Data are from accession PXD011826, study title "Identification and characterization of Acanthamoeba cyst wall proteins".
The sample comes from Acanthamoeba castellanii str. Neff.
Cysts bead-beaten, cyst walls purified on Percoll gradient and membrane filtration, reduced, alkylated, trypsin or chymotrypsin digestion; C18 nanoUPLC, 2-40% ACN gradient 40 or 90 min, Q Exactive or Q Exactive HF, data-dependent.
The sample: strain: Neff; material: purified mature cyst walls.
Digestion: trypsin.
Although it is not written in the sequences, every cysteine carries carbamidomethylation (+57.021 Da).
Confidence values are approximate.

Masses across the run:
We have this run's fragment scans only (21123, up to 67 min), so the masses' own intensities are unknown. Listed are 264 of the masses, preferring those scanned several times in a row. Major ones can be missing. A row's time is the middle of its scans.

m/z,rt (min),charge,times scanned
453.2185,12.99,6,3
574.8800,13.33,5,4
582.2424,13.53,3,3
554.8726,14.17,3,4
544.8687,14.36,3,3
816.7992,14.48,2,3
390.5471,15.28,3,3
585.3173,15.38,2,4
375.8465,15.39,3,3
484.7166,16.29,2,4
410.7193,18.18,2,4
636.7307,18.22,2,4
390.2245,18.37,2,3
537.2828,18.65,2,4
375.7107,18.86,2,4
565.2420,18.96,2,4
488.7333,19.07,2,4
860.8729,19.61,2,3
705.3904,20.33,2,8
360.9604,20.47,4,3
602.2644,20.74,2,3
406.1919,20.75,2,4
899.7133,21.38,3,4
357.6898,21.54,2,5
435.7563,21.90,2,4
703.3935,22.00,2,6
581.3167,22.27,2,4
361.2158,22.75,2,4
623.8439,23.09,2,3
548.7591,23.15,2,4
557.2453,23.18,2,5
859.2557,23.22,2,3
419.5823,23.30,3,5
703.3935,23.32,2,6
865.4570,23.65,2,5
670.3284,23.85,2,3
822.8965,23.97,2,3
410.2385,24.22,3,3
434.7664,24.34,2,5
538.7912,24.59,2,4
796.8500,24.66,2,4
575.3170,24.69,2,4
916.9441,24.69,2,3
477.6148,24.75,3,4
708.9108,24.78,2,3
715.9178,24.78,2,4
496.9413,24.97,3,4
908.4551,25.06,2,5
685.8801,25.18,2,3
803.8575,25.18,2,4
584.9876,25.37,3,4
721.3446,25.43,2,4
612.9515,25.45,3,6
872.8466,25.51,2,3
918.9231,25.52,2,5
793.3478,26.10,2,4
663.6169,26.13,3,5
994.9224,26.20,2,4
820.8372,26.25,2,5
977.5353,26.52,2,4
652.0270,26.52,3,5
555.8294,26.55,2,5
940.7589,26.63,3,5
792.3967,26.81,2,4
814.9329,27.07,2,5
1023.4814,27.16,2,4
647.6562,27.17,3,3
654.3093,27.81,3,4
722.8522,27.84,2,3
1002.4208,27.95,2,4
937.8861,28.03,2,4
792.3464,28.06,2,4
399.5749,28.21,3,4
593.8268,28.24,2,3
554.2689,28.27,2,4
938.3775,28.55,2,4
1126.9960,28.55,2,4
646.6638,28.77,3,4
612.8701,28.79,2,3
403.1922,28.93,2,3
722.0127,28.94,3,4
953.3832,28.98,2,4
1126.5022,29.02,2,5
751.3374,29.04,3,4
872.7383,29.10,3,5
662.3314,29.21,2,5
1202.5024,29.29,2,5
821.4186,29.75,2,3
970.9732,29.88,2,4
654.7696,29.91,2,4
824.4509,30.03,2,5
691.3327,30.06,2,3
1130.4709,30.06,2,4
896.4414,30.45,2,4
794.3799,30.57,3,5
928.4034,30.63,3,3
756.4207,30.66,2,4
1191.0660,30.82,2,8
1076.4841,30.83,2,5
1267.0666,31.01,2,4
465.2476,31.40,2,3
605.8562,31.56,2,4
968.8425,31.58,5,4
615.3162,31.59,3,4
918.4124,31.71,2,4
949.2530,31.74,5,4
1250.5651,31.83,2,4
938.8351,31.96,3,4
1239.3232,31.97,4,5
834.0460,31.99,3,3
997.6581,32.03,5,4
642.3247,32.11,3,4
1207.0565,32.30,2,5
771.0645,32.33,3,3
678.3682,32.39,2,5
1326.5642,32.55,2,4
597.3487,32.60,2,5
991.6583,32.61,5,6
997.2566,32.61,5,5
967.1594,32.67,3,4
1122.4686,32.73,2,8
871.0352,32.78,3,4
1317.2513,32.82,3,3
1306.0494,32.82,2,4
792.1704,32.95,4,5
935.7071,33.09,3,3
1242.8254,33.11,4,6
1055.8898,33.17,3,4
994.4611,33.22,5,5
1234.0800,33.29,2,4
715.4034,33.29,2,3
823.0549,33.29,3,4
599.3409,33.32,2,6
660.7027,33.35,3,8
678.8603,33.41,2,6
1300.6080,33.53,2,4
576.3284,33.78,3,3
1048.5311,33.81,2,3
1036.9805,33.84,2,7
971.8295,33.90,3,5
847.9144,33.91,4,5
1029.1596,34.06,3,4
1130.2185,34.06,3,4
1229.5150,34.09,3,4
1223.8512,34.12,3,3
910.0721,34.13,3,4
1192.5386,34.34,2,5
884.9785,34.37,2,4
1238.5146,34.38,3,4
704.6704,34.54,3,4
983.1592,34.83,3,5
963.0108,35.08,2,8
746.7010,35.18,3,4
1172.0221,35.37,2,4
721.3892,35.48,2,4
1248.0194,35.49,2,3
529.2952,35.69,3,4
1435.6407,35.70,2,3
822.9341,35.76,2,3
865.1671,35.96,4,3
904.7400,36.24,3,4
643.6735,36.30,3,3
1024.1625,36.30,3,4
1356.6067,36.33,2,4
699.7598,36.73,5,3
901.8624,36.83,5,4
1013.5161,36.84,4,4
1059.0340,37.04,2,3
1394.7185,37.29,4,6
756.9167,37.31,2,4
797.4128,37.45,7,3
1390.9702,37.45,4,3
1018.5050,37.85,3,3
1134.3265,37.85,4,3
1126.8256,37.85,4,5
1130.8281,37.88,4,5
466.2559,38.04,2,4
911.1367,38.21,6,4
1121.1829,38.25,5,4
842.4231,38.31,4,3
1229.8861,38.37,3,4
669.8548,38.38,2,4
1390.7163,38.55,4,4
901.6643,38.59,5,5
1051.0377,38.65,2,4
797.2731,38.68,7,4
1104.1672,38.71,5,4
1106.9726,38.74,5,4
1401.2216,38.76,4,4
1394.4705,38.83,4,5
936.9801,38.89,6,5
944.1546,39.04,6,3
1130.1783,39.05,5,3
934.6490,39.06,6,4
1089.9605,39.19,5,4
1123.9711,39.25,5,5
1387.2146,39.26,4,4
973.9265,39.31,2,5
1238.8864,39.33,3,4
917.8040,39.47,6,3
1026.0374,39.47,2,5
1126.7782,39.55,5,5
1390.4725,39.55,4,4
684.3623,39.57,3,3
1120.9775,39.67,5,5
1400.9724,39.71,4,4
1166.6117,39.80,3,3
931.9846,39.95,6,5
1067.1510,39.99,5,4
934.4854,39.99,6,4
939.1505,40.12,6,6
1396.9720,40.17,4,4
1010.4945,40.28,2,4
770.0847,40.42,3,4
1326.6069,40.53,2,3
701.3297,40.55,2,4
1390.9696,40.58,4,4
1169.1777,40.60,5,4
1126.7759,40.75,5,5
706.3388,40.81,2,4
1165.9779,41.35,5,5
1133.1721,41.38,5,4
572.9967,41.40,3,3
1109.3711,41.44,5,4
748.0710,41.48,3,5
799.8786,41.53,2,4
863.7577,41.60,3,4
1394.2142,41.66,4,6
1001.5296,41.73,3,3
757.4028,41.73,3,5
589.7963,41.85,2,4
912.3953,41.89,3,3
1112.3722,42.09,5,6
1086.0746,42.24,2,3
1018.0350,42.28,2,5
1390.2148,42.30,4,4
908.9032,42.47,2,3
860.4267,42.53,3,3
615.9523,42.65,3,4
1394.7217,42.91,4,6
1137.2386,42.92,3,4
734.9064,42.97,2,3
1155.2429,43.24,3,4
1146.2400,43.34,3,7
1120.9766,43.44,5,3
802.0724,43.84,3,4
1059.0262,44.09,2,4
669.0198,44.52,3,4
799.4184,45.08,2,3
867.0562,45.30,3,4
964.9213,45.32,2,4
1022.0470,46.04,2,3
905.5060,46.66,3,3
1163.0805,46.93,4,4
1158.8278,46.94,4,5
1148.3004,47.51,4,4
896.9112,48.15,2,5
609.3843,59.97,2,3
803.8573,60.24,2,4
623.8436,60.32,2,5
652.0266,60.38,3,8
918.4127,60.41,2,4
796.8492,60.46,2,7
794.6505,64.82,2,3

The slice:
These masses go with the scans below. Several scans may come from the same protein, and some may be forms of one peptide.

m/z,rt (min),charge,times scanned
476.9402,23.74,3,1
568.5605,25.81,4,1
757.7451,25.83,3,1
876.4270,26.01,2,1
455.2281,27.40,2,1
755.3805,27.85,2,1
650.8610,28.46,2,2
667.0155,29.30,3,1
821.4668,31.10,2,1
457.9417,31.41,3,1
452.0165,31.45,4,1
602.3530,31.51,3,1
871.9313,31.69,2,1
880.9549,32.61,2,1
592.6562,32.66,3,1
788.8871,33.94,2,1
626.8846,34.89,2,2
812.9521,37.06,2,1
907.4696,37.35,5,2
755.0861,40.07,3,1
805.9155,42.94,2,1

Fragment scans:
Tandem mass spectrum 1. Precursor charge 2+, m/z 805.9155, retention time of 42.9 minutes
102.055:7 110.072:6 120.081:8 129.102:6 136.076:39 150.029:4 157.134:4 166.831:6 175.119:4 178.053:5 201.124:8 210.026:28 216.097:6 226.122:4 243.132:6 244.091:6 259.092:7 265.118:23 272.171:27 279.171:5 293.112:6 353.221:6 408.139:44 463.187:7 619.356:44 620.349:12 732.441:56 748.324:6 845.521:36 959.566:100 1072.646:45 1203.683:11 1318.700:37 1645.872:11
Ions assigned:
y1 +R: 175.119
y2 +P: 272.171
y5 +SFL: 619.356
y6 +I: 732.441
y7 +L: 845.521
y8 +N: 959.566
y9 +L: 1072.646
y10 +M: 1203.683
y11 +D: 1318.700
b2 +YE: 293.112
b3 +D: 408.139
a2: 265.118
IS internal: 201.124
Imm-E: 102.055
Imm-F: 120.081
Imm-Y: 136.076
Candidate peptides:
1) YEDMLNLISFLPR (confidence 99%)

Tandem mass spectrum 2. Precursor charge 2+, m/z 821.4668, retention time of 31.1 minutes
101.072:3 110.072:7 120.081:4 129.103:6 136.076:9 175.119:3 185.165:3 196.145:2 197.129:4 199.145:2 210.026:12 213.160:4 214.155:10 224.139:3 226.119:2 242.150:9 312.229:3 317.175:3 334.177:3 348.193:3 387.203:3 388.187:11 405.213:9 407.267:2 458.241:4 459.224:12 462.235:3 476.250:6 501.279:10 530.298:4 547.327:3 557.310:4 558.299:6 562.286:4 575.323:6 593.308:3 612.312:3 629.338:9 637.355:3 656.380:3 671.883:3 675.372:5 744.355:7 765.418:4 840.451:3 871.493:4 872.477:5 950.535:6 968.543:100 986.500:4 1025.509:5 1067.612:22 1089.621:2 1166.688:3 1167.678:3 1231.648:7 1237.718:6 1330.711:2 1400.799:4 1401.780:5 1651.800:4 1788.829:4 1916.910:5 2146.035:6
Ions assigned:
y5: 562.286
y6 +L: 675.372
y8 +PV: 871.493
y9 +P: 968.543
y10 +V: 1067.612
y11 +V: 1166.688
y12 +A: 1237.718
y13 +Y: 1400.799
b2 +QL: 242.150
b3 +Y: 405.213
b4 +A: 476.250
b5 +V: 575.323
y1-18: 129.103
b2-18: 224.139
b3-18: 387.203
b3-17: 388.187
b4-18: 458.241
b4-17: 459.224
b5-18: 557.310
b5-17: 558.299
b6-18: 656.380
b9-17: 950.535
a1: 101.072
a2: 214.155
a5: 547.327
VL-28 internal: 185.165
VP internal: 197.129
VV internal: 199.145
VL internal: 213.160
YAV internal: 334.177
LYA internal: 348.193
PPVL internal: 407.267
PPVLTE internal: 637.355
Imm-Y: 136.076
Candidate peptides:
1) QLYAVVPPVLTEQGK (confidence 99%)

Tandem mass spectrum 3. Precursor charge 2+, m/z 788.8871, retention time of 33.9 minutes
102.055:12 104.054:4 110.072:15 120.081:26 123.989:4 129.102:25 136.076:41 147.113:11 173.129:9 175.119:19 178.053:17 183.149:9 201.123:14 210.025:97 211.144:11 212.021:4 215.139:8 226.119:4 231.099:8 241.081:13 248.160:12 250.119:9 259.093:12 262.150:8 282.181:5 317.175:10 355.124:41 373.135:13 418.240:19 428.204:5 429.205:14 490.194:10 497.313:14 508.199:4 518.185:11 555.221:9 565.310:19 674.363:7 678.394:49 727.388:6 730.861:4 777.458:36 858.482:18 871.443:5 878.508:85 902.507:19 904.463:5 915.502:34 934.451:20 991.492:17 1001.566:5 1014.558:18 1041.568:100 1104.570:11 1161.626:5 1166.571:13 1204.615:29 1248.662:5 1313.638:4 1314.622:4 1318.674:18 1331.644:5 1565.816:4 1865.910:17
Ions assigned:
y1 +R: 175.119
y2 +S: 262.150
y4 +GV: 418.240
y5 +F: 565.310
y6 +L: 678.394
y7 +V: 777.458
y8 +T: 878.508
y9 +Y: 1041.568
y11 +NY: 1318.674
b2 +EE: 259.093
b3 +N: 373.135
b2-18: 241.081
b3-18: 355.124
b4-18: 518.185
a1: 102.055
a2: 231.099
TV-28 internal: 173.129
TV internal: 201.123
Imm-F: 120.081
Imm-Y: 136.076
Candidate peptides:
1) EENYYTVLFGVSR (confidence 99%)

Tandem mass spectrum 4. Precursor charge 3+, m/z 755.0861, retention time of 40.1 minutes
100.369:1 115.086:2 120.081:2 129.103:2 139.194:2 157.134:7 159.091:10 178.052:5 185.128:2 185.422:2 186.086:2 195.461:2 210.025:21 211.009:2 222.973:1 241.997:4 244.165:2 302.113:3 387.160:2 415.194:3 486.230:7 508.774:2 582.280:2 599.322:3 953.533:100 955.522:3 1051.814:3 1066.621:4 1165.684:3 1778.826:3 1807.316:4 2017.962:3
Ions assigned:
y9: 953.533
y10 +I: 1066.621
y11 +V: 1165.684
b2 +AL: 185.128
b4 +WD: 486.230
b5 +L: 599.322
a2: 157.134
GQ internal: 186.086
WD internal: 302.113
NSGQ internal: 387.160
Imm-F: 120.081
Imm-W: 159.091
Candidate peptides:
1) ALWDLLNSGQVIPGFGHAVLR (confidence 90%)

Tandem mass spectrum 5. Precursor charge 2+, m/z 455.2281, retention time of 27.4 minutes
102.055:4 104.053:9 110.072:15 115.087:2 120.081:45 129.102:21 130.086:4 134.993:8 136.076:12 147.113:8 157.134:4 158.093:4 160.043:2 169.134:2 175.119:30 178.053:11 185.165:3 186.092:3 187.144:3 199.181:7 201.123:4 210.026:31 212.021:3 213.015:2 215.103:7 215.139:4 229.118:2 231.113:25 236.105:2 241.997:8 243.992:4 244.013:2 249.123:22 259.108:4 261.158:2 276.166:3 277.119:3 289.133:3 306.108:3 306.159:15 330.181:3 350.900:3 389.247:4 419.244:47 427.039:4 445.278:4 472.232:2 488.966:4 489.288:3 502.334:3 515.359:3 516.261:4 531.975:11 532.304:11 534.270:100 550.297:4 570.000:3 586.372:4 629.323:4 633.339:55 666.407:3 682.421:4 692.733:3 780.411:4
Ions assigned:
y1 +R: 175.119
y2 +M: 306.159
y3 +L: 419.244
y4 +D: 534.270
y5 +V: 633.339
y6 +F: 780.411
b2 +EF: 277.119
y1-17: 158.093
y2-17: 289.133
y4-18: 516.261
b2-18: 259.108
a1: 102.055
a2: 249.123
DL-28 internal: 201.123
VD internal: 215.103
DL internal: 229.118
Imm-M: 104.053
Imm-F: 120.081
Candidate peptides:
1) EFVDLMR (confidence 99%)

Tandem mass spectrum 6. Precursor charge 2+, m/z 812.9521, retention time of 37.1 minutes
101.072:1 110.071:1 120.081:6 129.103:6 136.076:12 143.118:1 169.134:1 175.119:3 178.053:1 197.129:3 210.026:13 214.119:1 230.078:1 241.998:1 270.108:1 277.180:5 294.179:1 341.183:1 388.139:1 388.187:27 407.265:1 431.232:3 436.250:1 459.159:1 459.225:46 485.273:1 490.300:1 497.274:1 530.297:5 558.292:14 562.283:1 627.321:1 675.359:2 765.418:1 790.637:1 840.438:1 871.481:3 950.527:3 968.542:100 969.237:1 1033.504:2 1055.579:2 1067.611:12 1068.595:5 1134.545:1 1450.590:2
Relative to scan 2, this peptide measures about 17.03 Da lighter. The peaks in common include that scan's y5, y8, y9 and y10. Shifted by that mass: that scan's b3 to 388.187, b4 to 459.225, b5 to 558.292.
Ions assigned:
y5: 562.283
y8 +PVL: 871.481
y8^2: 436.250
y9 +P: 968.542
y10 +V: 1067.611
b3 +(pyro)-QLY: 388.187
b4 +A: 459.225
b5 +V: 558.292
b9: 950.527
y1-18: 129.103
a2: 197.129
a4: 431.232
a5: 530.297
VPP internal: 294.179
PPVL internal: 407.265
Imm-Q: 101.072
Imm-Y: 136.076
Candidate peptides:
1) (pyro)-QLYAVVPPVLTEQGK (confidence 99%)

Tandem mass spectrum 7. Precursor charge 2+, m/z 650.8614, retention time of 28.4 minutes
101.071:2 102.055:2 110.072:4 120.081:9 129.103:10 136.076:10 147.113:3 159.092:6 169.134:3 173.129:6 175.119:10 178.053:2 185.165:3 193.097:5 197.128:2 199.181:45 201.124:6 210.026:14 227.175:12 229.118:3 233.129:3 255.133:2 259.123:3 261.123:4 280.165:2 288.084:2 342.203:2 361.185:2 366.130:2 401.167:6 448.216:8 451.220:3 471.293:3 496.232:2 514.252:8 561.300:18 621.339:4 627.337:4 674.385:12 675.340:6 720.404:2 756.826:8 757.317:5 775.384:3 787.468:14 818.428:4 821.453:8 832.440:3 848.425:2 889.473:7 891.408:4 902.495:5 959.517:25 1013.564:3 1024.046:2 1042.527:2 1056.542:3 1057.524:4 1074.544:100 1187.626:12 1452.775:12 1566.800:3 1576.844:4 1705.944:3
Ions assigned:
y1 +R: 175.119
y3 +GE: 361.185
y4 +S: 448.216
y5 +L: 561.300
y6 +I: 674.385
y7 +L: 787.468
y8 +D: 902.495
y9 +G: 959.517
y10 +D: 1074.544
y11 +I: 1187.626
b2 +II: 227.175
b3 +D: 342.203
b5 +GD: 514.252
b6 +L: 627.337
y10-18: 1056.542
y10-17: 1057.524
a2: 199.181
LS-28 internal: 173.129
LS internal: 201.124
ID internal: 229.118
DGD internal: 288.084
IDGD internal: 401.167
Imm-E: 102.055
Candidate peptides:
1) IIDGDLILSGER (confidence 99%)

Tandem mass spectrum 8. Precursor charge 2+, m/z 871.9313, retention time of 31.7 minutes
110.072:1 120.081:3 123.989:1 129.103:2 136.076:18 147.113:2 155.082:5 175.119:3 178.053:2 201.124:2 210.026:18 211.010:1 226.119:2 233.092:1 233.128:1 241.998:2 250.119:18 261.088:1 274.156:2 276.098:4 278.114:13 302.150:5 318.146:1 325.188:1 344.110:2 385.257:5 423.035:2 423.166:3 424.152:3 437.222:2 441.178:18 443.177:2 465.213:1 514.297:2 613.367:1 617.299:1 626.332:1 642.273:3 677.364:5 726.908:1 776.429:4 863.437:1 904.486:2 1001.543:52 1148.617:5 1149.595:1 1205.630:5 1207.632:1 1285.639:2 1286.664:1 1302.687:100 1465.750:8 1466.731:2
Ions assigned:
y1 +R: 175.119
y3 +PL: 385.257
y4 +E: 514.297
y5 +Y: 677.364
y6 +V: 776.429
y7 +Q: 904.486
y8 +P: 1001.543
y9 +F: 1148.617
y10 +G: 1205.630
y11 +P: 1302.687
y12 +Y: 1465.750
b2 +NY: 278.114
b3 +Y: 441.178
b2-17: 261.088
b3-18: 423.166
b3-17: 424.152
a2: 250.119
PG internal: 155.082
PQ internal: 226.119
PGF internal: 302.150
YPG internal: 318.146
PQV internal: 325.188
YPGF internal: 465.213
PGFPQV internal: 626.332
Imm-F: 120.081
Imm-Y: 136.076
Candidate peptides:
1) NYYPGFPQVYEPLR (confidence 99%)

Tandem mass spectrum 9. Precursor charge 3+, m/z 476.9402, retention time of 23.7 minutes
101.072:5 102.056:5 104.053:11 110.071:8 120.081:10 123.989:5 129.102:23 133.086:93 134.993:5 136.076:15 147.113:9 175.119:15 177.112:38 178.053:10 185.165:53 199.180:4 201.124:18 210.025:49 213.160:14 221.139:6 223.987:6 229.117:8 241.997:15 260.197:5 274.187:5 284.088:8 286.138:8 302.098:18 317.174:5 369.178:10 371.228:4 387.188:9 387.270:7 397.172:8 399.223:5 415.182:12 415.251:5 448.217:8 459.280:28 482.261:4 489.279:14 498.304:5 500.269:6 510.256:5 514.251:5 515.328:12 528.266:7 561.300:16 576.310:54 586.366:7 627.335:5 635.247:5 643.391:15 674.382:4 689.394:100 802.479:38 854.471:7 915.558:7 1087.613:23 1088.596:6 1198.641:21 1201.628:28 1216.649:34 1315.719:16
Relative to scan 7, this peptide measures about 128.09 Da heavier. Shared peaks include that scan's b5 and b6. Shifted by that mass: scan 7's y3 to 489.279 (y4 here), y4 to 576.310 (y5 here), y5 to 689.394 (y6 here), y6 to 802.479 (y7 here), y7 to 915.558 (y8 here).
Ions assigned:
y1 +K: 147.113
y4 +GER: 489.279
y5 +S: 576.310
y6 +L: 689.394
y7 +I: 802.479
y8 +L: 915.558
y10 +GD: 1087.613
y12 +ID: 1315.719
b4: 399.223
b5 +D: 514.251
b6 +L: 627.335
y1-18: 129.102
a2: 199.180
a4: 371.228
IDG internal: 286.138
LSGE internal: 387.188
Imm-E: 102.056
Candidate peptides:
1) IIDGDLILSGERK (confidence 99%)

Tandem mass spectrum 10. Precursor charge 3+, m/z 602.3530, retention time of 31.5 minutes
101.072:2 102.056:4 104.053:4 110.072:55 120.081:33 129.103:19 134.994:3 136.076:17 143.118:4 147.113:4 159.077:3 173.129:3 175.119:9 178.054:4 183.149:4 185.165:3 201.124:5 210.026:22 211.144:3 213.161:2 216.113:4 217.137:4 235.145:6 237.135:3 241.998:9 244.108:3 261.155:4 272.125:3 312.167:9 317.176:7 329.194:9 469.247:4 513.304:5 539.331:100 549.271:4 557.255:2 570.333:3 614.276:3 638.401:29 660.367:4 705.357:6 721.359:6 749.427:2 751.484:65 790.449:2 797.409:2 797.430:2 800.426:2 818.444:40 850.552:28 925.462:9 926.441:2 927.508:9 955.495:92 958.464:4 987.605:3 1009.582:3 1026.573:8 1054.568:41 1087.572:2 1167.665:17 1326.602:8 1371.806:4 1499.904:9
Ions assigned:
y1 +R: 175.119
y3 +PG: 329.194
y5 +PL: 539.331
y6 +V: 638.401
y7 +L: 751.484
y8 +V: 850.552
y9 +H: 987.605
y13: 1371.806
y14 +K: 1499.904
b2 +AS: 159.077
b5 +FKD: 549.271
b7 +GV: 705.357
b8 +L: 818.444
b9 +H: 955.495
b10 +V: 1054.568
b11 +L: 1167.665
y3-17: 312.167
b8-18: 800.426
b9-18^2: 469.247
a8: 790.449
a9: 927.508
a10: 1026.573
PL-28 internal: 183.149
VL-28 internal: 185.165
PL internal: 211.144
VL internal: 213.161
HV internal: 237.135
DGV internal: 272.125
Imm-H: 110.072
Imm-F: 120.081
Candidate peptides:
1) ASFKDGVLHVLVPLPGR (confidence 99%)

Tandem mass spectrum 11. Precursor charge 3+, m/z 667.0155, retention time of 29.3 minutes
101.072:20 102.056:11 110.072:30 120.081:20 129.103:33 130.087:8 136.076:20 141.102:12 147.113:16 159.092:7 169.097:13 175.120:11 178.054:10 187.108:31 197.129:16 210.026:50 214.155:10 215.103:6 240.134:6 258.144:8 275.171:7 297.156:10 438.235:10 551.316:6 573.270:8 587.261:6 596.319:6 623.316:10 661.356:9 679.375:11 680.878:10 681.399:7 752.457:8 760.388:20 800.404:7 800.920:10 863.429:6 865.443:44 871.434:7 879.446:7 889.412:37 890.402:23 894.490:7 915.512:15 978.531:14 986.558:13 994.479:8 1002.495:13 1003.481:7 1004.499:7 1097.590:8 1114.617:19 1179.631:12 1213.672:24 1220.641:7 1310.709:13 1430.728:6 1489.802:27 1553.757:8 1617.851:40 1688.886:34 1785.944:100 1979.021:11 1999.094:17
Ions assigned:
y1 +K: 147.113
y2 +Q: 275.171
y3 +Y: 438.235
y4 +L: 551.316
y5 +Q: 679.375
y7 +GE: 865.443
y8 +I: 978.531
y10 +EI: 1220.641
y1-18: 129.103
y1-17: 130.087
y2-17: 258.144
b6-18: 623.316
b8-18: 889.412
b8-17: 890.402
b9-18: 1002.495
b9-17: 1003.481
a1: 101.072
a2: 214.155
Imm-E: 102.056
Imm-H: 110.072
Imm-Y: 136.076
Candidate peptides:
1) QLNDAVHEIIGEQLYQK isolated at M+1 (confidence 99%)

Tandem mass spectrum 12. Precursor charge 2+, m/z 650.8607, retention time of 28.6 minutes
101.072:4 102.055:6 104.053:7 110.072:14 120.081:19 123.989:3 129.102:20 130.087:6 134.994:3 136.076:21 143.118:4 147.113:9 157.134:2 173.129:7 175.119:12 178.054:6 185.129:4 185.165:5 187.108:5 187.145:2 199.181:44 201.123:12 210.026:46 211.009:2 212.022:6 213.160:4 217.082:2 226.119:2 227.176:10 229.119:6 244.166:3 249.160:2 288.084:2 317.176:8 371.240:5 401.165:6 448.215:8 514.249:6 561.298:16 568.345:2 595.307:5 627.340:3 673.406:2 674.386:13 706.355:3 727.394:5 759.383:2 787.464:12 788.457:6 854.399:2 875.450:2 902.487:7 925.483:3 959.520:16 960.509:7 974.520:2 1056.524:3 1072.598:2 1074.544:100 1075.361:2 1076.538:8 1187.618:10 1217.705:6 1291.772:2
The same precursor as scan 7 and at about the same time. The peaks in common include scan 7's y4, y5, y6, y7, y8, y9, y10 and y11.
Ions assigned:
y1 +R: 175.119
y4 +SGE: 448.215
y5 +L: 561.298
y6 +I: 674.386
y7 +L: 787.464
y8 +D: 902.487
y9 +G: 959.520
y10 +D: 1074.544
y11 +I: 1187.618
b2 +II: 227.176
b5 +DGD: 514.249
b6 +L: 627.340
y10-18: 1056.524
a2: 199.181
LS-28 internal: 173.129
LS internal: 201.123
ID internal: 229.119
DGD internal: 288.084
IDGD internal: 401.165
Imm-E: 102.055
Candidate peptides:
1) IIDGDLILSGER (confidence 99%)

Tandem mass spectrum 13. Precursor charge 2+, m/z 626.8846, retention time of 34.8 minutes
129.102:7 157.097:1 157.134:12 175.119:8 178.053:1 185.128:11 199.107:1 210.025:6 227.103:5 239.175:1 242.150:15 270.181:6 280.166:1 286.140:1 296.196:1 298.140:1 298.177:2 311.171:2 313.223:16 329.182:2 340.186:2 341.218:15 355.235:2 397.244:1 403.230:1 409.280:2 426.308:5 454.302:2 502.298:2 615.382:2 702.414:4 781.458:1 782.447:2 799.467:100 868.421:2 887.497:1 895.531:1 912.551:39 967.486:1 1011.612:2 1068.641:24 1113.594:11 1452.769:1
Ions assigned:
y1 +R: 175.119
y3 +LD: 403.230
y4 +V: 502.298
y5 +L: 615.382
y6 +S: 702.414
y7 +P: 799.467
y8 +L: 912.551
y9 +V: 1011.612
y10 +G: 1068.641
b2 +AL: 185.128
b3 +G: 242.150
b4 +V: 341.218
b5 +L: 454.302
y7-18: 781.458
y7-17: 782.447
y8-17: 895.531
a2: 157.134
a4: 313.223
a5: 426.308
GV-28 internal: 129.102
GV internal: 157.097
LGV internal: 270.181
LPS-18 internal: 280.166
LPS internal: 298.177
VLPS internal: 397.244
Candidate peptides:
1) ALGVLPSLVLDR (confidence 99%)

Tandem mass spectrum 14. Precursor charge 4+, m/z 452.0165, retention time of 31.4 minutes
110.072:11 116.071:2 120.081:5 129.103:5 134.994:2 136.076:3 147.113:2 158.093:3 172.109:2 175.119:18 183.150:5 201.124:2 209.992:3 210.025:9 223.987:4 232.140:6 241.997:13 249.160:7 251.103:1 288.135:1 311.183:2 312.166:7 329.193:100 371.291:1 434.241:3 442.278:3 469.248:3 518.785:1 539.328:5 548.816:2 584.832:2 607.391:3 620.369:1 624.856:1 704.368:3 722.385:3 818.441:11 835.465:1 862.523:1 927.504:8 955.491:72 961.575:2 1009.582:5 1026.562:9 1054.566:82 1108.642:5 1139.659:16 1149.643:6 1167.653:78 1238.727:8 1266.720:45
The same neutral mass as scan 10, at another charge and at about the same time. The peaks in common include that scan's b8, b9, b10, b11, y1, y3 and y5.
Ions assigned:
y1 +R: 175.119
y2 +G: 232.140
y3 +P: 329.193
y4 +L: 442.278
y5 +P: 539.328
b4: 434.241
b8: 818.441
b9 +H: 955.491
b10 +V: 1054.566
b11 +L: 1167.653
b12 +V: 1266.720
y1-17: 158.093
y3-18: 311.183
y3-17: 312.166
b3-18: 288.135
b9-18^2: 469.248
b10-18^2: 518.785
b11-18: 1149.643
b12-18^2: 624.856
a9: 927.504
a11: 1139.659
a12: 1238.727
Imm-H: 110.072
Imm-F: 120.081
Candidate peptides:
1) ASFKDGVLHVLVPLPGR (confidence 99%)

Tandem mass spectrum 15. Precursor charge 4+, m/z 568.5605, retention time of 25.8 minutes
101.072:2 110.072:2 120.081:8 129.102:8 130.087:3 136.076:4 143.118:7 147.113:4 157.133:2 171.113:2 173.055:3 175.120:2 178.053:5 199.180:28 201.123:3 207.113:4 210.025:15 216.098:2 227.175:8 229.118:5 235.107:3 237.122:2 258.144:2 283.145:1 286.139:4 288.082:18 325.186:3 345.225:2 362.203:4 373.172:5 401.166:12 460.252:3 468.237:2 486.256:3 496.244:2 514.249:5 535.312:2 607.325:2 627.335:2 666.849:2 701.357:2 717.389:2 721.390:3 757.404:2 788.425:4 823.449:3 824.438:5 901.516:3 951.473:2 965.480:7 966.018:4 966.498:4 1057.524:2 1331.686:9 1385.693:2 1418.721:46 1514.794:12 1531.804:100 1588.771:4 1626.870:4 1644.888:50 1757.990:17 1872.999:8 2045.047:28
Compared with scan 9, this peptide measures about 842.41 Da heavier. The peaks in common include that scan's b5, b6 and y1. Moved by the same mass: that scan's y4 to 1331.686 (y11 here), y5 to 1418.721 (y12 here), y6 to 1531.804 (y13 here), y7 to 1644.888 (y14 here).
Ions assigned:
y1 +K: 147.113
y3 +SQ: 362.203
y11: 1331.686
y12 +S: 1418.721
y13 +L: 1531.804
y14 +I: 1644.888
y16 +DL: 1872.999
y18 +DG: 2045.047
b2 +II: 227.175
b5 +DGD: 514.249
b6 +L: 627.335
y1-18: 129.102
y1-17: 130.087
y2-17: 258.144
y8-18^2: 486.256
y12-17^2: 701.357
y13-18^2: 757.404
y14-18: 1626.870
b5-18: 496.244
a2: 199.180
DG internal: 173.055
LS internal: 201.123
SQ internal: 216.098
ID internal: 229.118
IDG internal: 286.139
DGD internal: 288.082
IDGD internal: 401.166
Imm-Q: 101.072
Candidate peptides:
1) IIDGDLILSGERKEEQLSQK (confidence 90%)

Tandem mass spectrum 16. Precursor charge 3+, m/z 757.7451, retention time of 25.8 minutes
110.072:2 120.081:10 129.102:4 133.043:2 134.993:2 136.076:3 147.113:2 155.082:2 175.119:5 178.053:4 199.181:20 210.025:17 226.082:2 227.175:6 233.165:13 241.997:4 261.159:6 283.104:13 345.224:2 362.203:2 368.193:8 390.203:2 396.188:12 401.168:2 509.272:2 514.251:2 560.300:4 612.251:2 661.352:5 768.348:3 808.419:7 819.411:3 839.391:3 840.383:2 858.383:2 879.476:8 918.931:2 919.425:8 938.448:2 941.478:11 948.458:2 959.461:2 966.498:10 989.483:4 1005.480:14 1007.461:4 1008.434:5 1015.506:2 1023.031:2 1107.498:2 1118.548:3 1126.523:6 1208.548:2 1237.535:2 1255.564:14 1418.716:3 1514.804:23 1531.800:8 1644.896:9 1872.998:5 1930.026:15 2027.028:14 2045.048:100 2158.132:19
The same neutral mass as scan 15, at another charge and at about the same time. Recurring here: scan 15's b5, y1, y3, y12, y13, y14, y16 and y18.
Ions assigned:
y1 +K: 147.113
y3 +SQ: 362.203
y12: 1418.716
y13 +L: 1531.800
y14 +I: 1644.896
y16 +DL: 1872.998
y17 +G: 1930.026
y18 +D: 2045.048
y18^2: 1023.031
y19 +I: 2158.132
b2 +II: 227.175
b5 +DGD: 514.251
y1-18: 129.102
y18-18: 2027.028
a2: 199.181
IDGD internal: 401.168
Candidate peptides:
1) IIDGDLILSGERKEEQLSQK (confidence 99%)
Probably co-isolated: FIECSAFTGENLK, 2+, precursor 758.36. Ions: b2 261.159, b3 390.203, y5 560.300, y6 661.352, y7 808.419, y10 1126.523, y11 1255.564

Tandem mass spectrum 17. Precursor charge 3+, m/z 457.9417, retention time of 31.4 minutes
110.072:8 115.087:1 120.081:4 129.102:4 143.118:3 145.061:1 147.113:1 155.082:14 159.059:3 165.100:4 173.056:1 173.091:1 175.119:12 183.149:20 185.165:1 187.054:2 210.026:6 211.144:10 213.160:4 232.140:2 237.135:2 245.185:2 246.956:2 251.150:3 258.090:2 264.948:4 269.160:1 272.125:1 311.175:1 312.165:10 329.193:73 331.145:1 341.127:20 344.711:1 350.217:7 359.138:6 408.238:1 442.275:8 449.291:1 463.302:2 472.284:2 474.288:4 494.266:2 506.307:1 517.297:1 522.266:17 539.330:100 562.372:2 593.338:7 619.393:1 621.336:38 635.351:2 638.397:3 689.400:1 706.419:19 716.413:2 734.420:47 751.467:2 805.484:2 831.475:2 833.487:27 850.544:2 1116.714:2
Compared with scan 14, the neutral mass is about 433.23 Da lighter. The peaks in common include scan 14's y1, y2, y3, y4 and y5. Moved by the same mass: scan 14's b9 to 522.266 (b5 here), b10 to 621.336 (b6 here), b11 to 734.420 (b7 here), b12 to 833.487 (b8 here).
Ions assigned:
y1 +R: 175.119
y2 +G: 232.140
y3 +P: 329.193
y3^2: 165.100
y4 +L: 442.275
y5 +P: 539.330
y6 +V: 638.397
y8 +VL: 850.544
b2 +DG: 173.056
b3 +V: 272.125
b5 +LH: 522.266
b6 +V: 621.336
b6^2: 311.175
b7 +L: 734.420
b8 +V: 833.487
y3-17: 312.165
b7-18: 716.413
b8-18^2: 408.238
a2: 145.061
a6: 593.338
PG internal: 155.082
PL-28 internal: 183.149
VL-28 internal: 185.165
PL internal: 211.144
VL internal: 213.160
HV internal: 237.135
LH internal: 251.150
VLH internal: 350.217
VLHV internal: 449.291
LHVL internal: 463.302
Imm-H: 110.072
Candidate peptides:
1) DGVLHVLVPLPGR (confidence 99%)

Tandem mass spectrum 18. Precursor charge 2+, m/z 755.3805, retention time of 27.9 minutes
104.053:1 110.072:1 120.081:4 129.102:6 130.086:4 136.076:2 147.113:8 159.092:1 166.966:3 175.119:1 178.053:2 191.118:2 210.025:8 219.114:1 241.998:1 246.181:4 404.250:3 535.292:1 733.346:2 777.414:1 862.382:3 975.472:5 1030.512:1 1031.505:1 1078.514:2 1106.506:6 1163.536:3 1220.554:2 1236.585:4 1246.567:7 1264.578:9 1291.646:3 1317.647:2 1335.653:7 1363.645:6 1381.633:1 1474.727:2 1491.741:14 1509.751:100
Ions assigned:
y1 +K: 147.113
y4 +GSI: 404.250
y5 +M: 535.292
y7 +EL: 777.414
y11: 1291.646
b2 +FA: 219.114
b6: 733.346
b7 +E: 862.382
b8 +L: 975.472
b9 +M: 1106.506
b10 +G: 1163.536
b12 +SI: 1363.645
y1-18: 129.102
y1-17: 130.086
y9-17: 1031.505
a2: 191.118
a9: 1078.514
a12: 1335.653
precursor: 1509.751
Imm-M: 104.053
Imm-F: 120.081
Imm-W: 159.092
Candidate peptides:
1) FAGWRDELMGSIK (confidence 75%)

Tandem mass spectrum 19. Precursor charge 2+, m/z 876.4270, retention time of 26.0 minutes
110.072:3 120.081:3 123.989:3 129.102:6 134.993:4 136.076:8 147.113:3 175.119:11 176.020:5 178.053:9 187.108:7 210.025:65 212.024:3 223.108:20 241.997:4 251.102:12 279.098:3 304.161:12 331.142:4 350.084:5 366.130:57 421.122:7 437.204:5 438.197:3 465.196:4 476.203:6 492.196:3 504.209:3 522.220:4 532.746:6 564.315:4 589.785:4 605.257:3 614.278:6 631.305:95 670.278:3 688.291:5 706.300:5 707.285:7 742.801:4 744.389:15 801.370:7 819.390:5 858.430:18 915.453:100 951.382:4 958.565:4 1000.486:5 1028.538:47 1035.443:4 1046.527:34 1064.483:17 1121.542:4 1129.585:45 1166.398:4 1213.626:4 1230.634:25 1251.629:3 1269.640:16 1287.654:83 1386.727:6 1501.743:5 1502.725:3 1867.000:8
Ions assigned:
y1 +R: 175.119
y2 +E: 304.161
y5 +PTE: 631.305
y6 +I: 744.389
y7 +N: 858.430
y8 +G: 915.453
y9 +L: 1028.538
y10 +T: 1129.585
y11 +T: 1230.634
y12 +G: 1287.654
y13 +V: 1386.727
y14 +D: 1501.743
b2 +SY: 251.102
b3 +D: 366.130
b4 +V: 465.196
b5 +G: 522.220
b11: 1121.542
y5-17: 614.278
y12-18: 1269.640
b5-18: 504.209
b6-18: 605.257
b7-18: 706.300
b8-18: 819.390
a2: 223.108
a4: 437.204
YD internal: 279.098
Imm-Y: 136.076
Candidate peptides:
1) SYDVGTTLGNIPTEER (confidence 99%)

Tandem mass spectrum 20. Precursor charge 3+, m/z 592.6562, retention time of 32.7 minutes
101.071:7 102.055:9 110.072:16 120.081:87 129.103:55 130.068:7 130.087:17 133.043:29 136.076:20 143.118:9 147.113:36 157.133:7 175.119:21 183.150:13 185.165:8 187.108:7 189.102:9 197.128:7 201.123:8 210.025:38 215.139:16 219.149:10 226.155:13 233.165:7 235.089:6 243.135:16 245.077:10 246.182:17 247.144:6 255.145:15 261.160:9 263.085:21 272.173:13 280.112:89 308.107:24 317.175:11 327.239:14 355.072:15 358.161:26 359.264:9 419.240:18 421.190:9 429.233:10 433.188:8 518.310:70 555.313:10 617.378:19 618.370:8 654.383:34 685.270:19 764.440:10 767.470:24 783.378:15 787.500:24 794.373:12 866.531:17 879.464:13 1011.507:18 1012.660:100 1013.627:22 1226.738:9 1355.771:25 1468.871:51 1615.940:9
Ions assigned:
y1 +K: 147.113
y2 +V: 246.182
y3 +L: 359.264
y7: 787.500
y9 +PK: 1012.660
y11 +DV: 1226.738
y12 +E: 1355.771
y13 +L: 1468.871
y14 +F: 1615.940
b2 +CF: 308.107
b3 +L: 421.190
y1-18: 129.103
y1-17: 130.087
a1: 133.043
a2: 280.112
VP internal: 197.128
TL internal: 215.139
PK internal: 226.155
FL-28 internal: 233.165
LE internal: 243.135
ED internal: 245.077
FL internal: 261.160
LED internal: 358.161
DTLV internal: 429.233
PKDTL internal: 555.313
PKDTLV internal: 654.383
Imm-E: 102.055
Imm-F: 120.081
Candidate peptides:
1) CFLEDVPKDTLVLVK (confidence 99%)

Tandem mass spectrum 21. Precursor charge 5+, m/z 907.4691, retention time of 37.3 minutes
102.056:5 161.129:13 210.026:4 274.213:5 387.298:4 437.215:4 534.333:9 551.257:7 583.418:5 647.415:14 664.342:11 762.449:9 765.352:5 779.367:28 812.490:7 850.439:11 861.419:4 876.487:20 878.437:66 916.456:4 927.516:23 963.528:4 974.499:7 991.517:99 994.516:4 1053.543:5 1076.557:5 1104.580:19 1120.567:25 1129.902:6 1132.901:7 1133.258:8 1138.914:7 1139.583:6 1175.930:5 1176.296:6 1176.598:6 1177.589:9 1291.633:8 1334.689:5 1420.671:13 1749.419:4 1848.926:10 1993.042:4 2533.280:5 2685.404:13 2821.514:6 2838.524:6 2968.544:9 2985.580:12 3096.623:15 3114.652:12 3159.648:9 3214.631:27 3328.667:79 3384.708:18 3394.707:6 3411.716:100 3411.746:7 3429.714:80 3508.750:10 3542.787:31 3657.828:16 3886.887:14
Ions assigned: none
Candidate peptides: no peptide assigned

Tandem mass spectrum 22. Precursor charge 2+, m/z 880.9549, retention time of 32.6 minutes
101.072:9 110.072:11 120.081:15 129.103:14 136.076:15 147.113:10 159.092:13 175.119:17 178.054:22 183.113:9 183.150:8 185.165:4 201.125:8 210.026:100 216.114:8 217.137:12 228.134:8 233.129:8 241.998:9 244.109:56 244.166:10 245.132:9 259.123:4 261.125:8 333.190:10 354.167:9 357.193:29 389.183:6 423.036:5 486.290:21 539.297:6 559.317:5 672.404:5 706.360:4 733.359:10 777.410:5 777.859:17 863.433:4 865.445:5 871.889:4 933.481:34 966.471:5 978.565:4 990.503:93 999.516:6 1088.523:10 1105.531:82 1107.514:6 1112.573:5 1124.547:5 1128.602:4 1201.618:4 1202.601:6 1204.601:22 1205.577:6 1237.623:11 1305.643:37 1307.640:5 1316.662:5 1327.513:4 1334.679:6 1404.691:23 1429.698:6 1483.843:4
Ions assigned:
y1 +R: 175.119
y8: 933.481
y9 +G: 990.503
y10 +D: 1105.531
y11 +V: 1204.601
y12 +T: 1305.643
b2 +GW: 244.109
b3 +I: 357.193
b5-18: 539.297
a2: 216.114
VT-18 internal: 183.113
VT internal: 201.125
Imm-F: 120.081
Imm-W: 159.092
Candidate peptides:
1) GWIVTVDGPSNEFIAR (confidence 99%)

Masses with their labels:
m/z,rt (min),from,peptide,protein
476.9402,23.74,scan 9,IIDGDLILSGERK,Hsp20/alpha crystallin superfamily protein (L8HHZ5)
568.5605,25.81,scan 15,IIDGDLILSGERKEEQLSQK,Hsp20/alpha crystallin superfamily protein (L8HHZ5)
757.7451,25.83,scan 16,IIDGDLILSGERKEEQLSQK,Hsp20/alpha crystallin superfamily protein (L8HHZ5)
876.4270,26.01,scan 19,SYDVGTTLGNIPTEER,Hsp20/alpha crystallin superfamily protein (L8HHZ5)
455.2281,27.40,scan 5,EFVDLMR,Citrate synthase (L8HAH1)
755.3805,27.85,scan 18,FAGWRDELMGSIK (uncertain),-
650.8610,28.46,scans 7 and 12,IIDGDLILSGER,Hsp20/alpha crystallin superfamily protein (L8HHZ5)
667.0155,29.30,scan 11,QLNDAVHEIIGEQLYQK isolated at M+1,"Transmembrane emp24 protein transport domain containing 9 isoform 3, putative (L8H484)"
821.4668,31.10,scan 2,QLYAVVPPVLTEQGK,Citrate synthase (L8HAH1)
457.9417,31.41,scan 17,DGVLHVLVPLPGR,Hsp20/alpha crystallin superfamily protein (L8HHZ5)
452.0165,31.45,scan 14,ASFKDGVLHVLVPLPGR,Hsp20/alpha crystallin superfamily protein (L8HHZ5)
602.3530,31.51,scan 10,ASFKDGVLHVLVPLPGR,Hsp20/alpha crystallin superfamily protein (L8HHZ5)
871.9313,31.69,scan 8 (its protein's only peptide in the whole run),NYYPGFPQVYEPLR,Inosineuridine preferring nucleoside hydrolase family protein (L8GG65) (rests on one peptide)
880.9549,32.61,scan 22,GWIVTVDGPSNEFIAR,"Transmembrane emp24 protein transport domain containing 9 isoform 3, putative (L8H484)"
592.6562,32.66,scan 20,CFLEDVPKDTLVLVK,"Transmembrane emp24 protein transport domain containing 9 isoform 3, putative (L8H484)"
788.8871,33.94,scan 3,EENYYTVLFGVSR,Citrate synthase (L8HAH1)
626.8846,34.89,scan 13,ALGVLPSLVLDR,Citrate synthase (L8HAH1)
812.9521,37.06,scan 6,(pyro)-QLYAVVPPVLTEQGK,Citrate synthase (L8HAH1)
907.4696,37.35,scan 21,unknown,-
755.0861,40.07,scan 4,ALWDLLNSGQVIPGFGHAVLR,Citrate synthase (L8HAH1)
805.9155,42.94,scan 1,YEDMLNLISFLPR,Citrate synthase (L8HAH1)

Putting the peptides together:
- Scans 1, 2, 3, 4, 5, 6 and 13: 6 peptides of Citrate synthase (ACA1_183620, L8HAH1). These scans cover residues 224-236, 274-280, 356-376, 404-418 and 441-465 of its 496 residues.
- Scans 7, 9, 10, 12, 14, 15, 16, 17 and 19: 6 peptides of Hsp20/alpha crystallin superfamily protein (ACA1_356760, L8HHZ5). These scans cover residues 50-65, 107-126 and 144-160 of its 301 residues.
- Scans 11, 20 and 22: 3 peptides of Transmembrane emp24 protein transport domain containing 9 isoform 3, putative (ACA1_264390, L8H484). These scans cover residues 41-55, 74-89 and 171-187 of its 236 residues.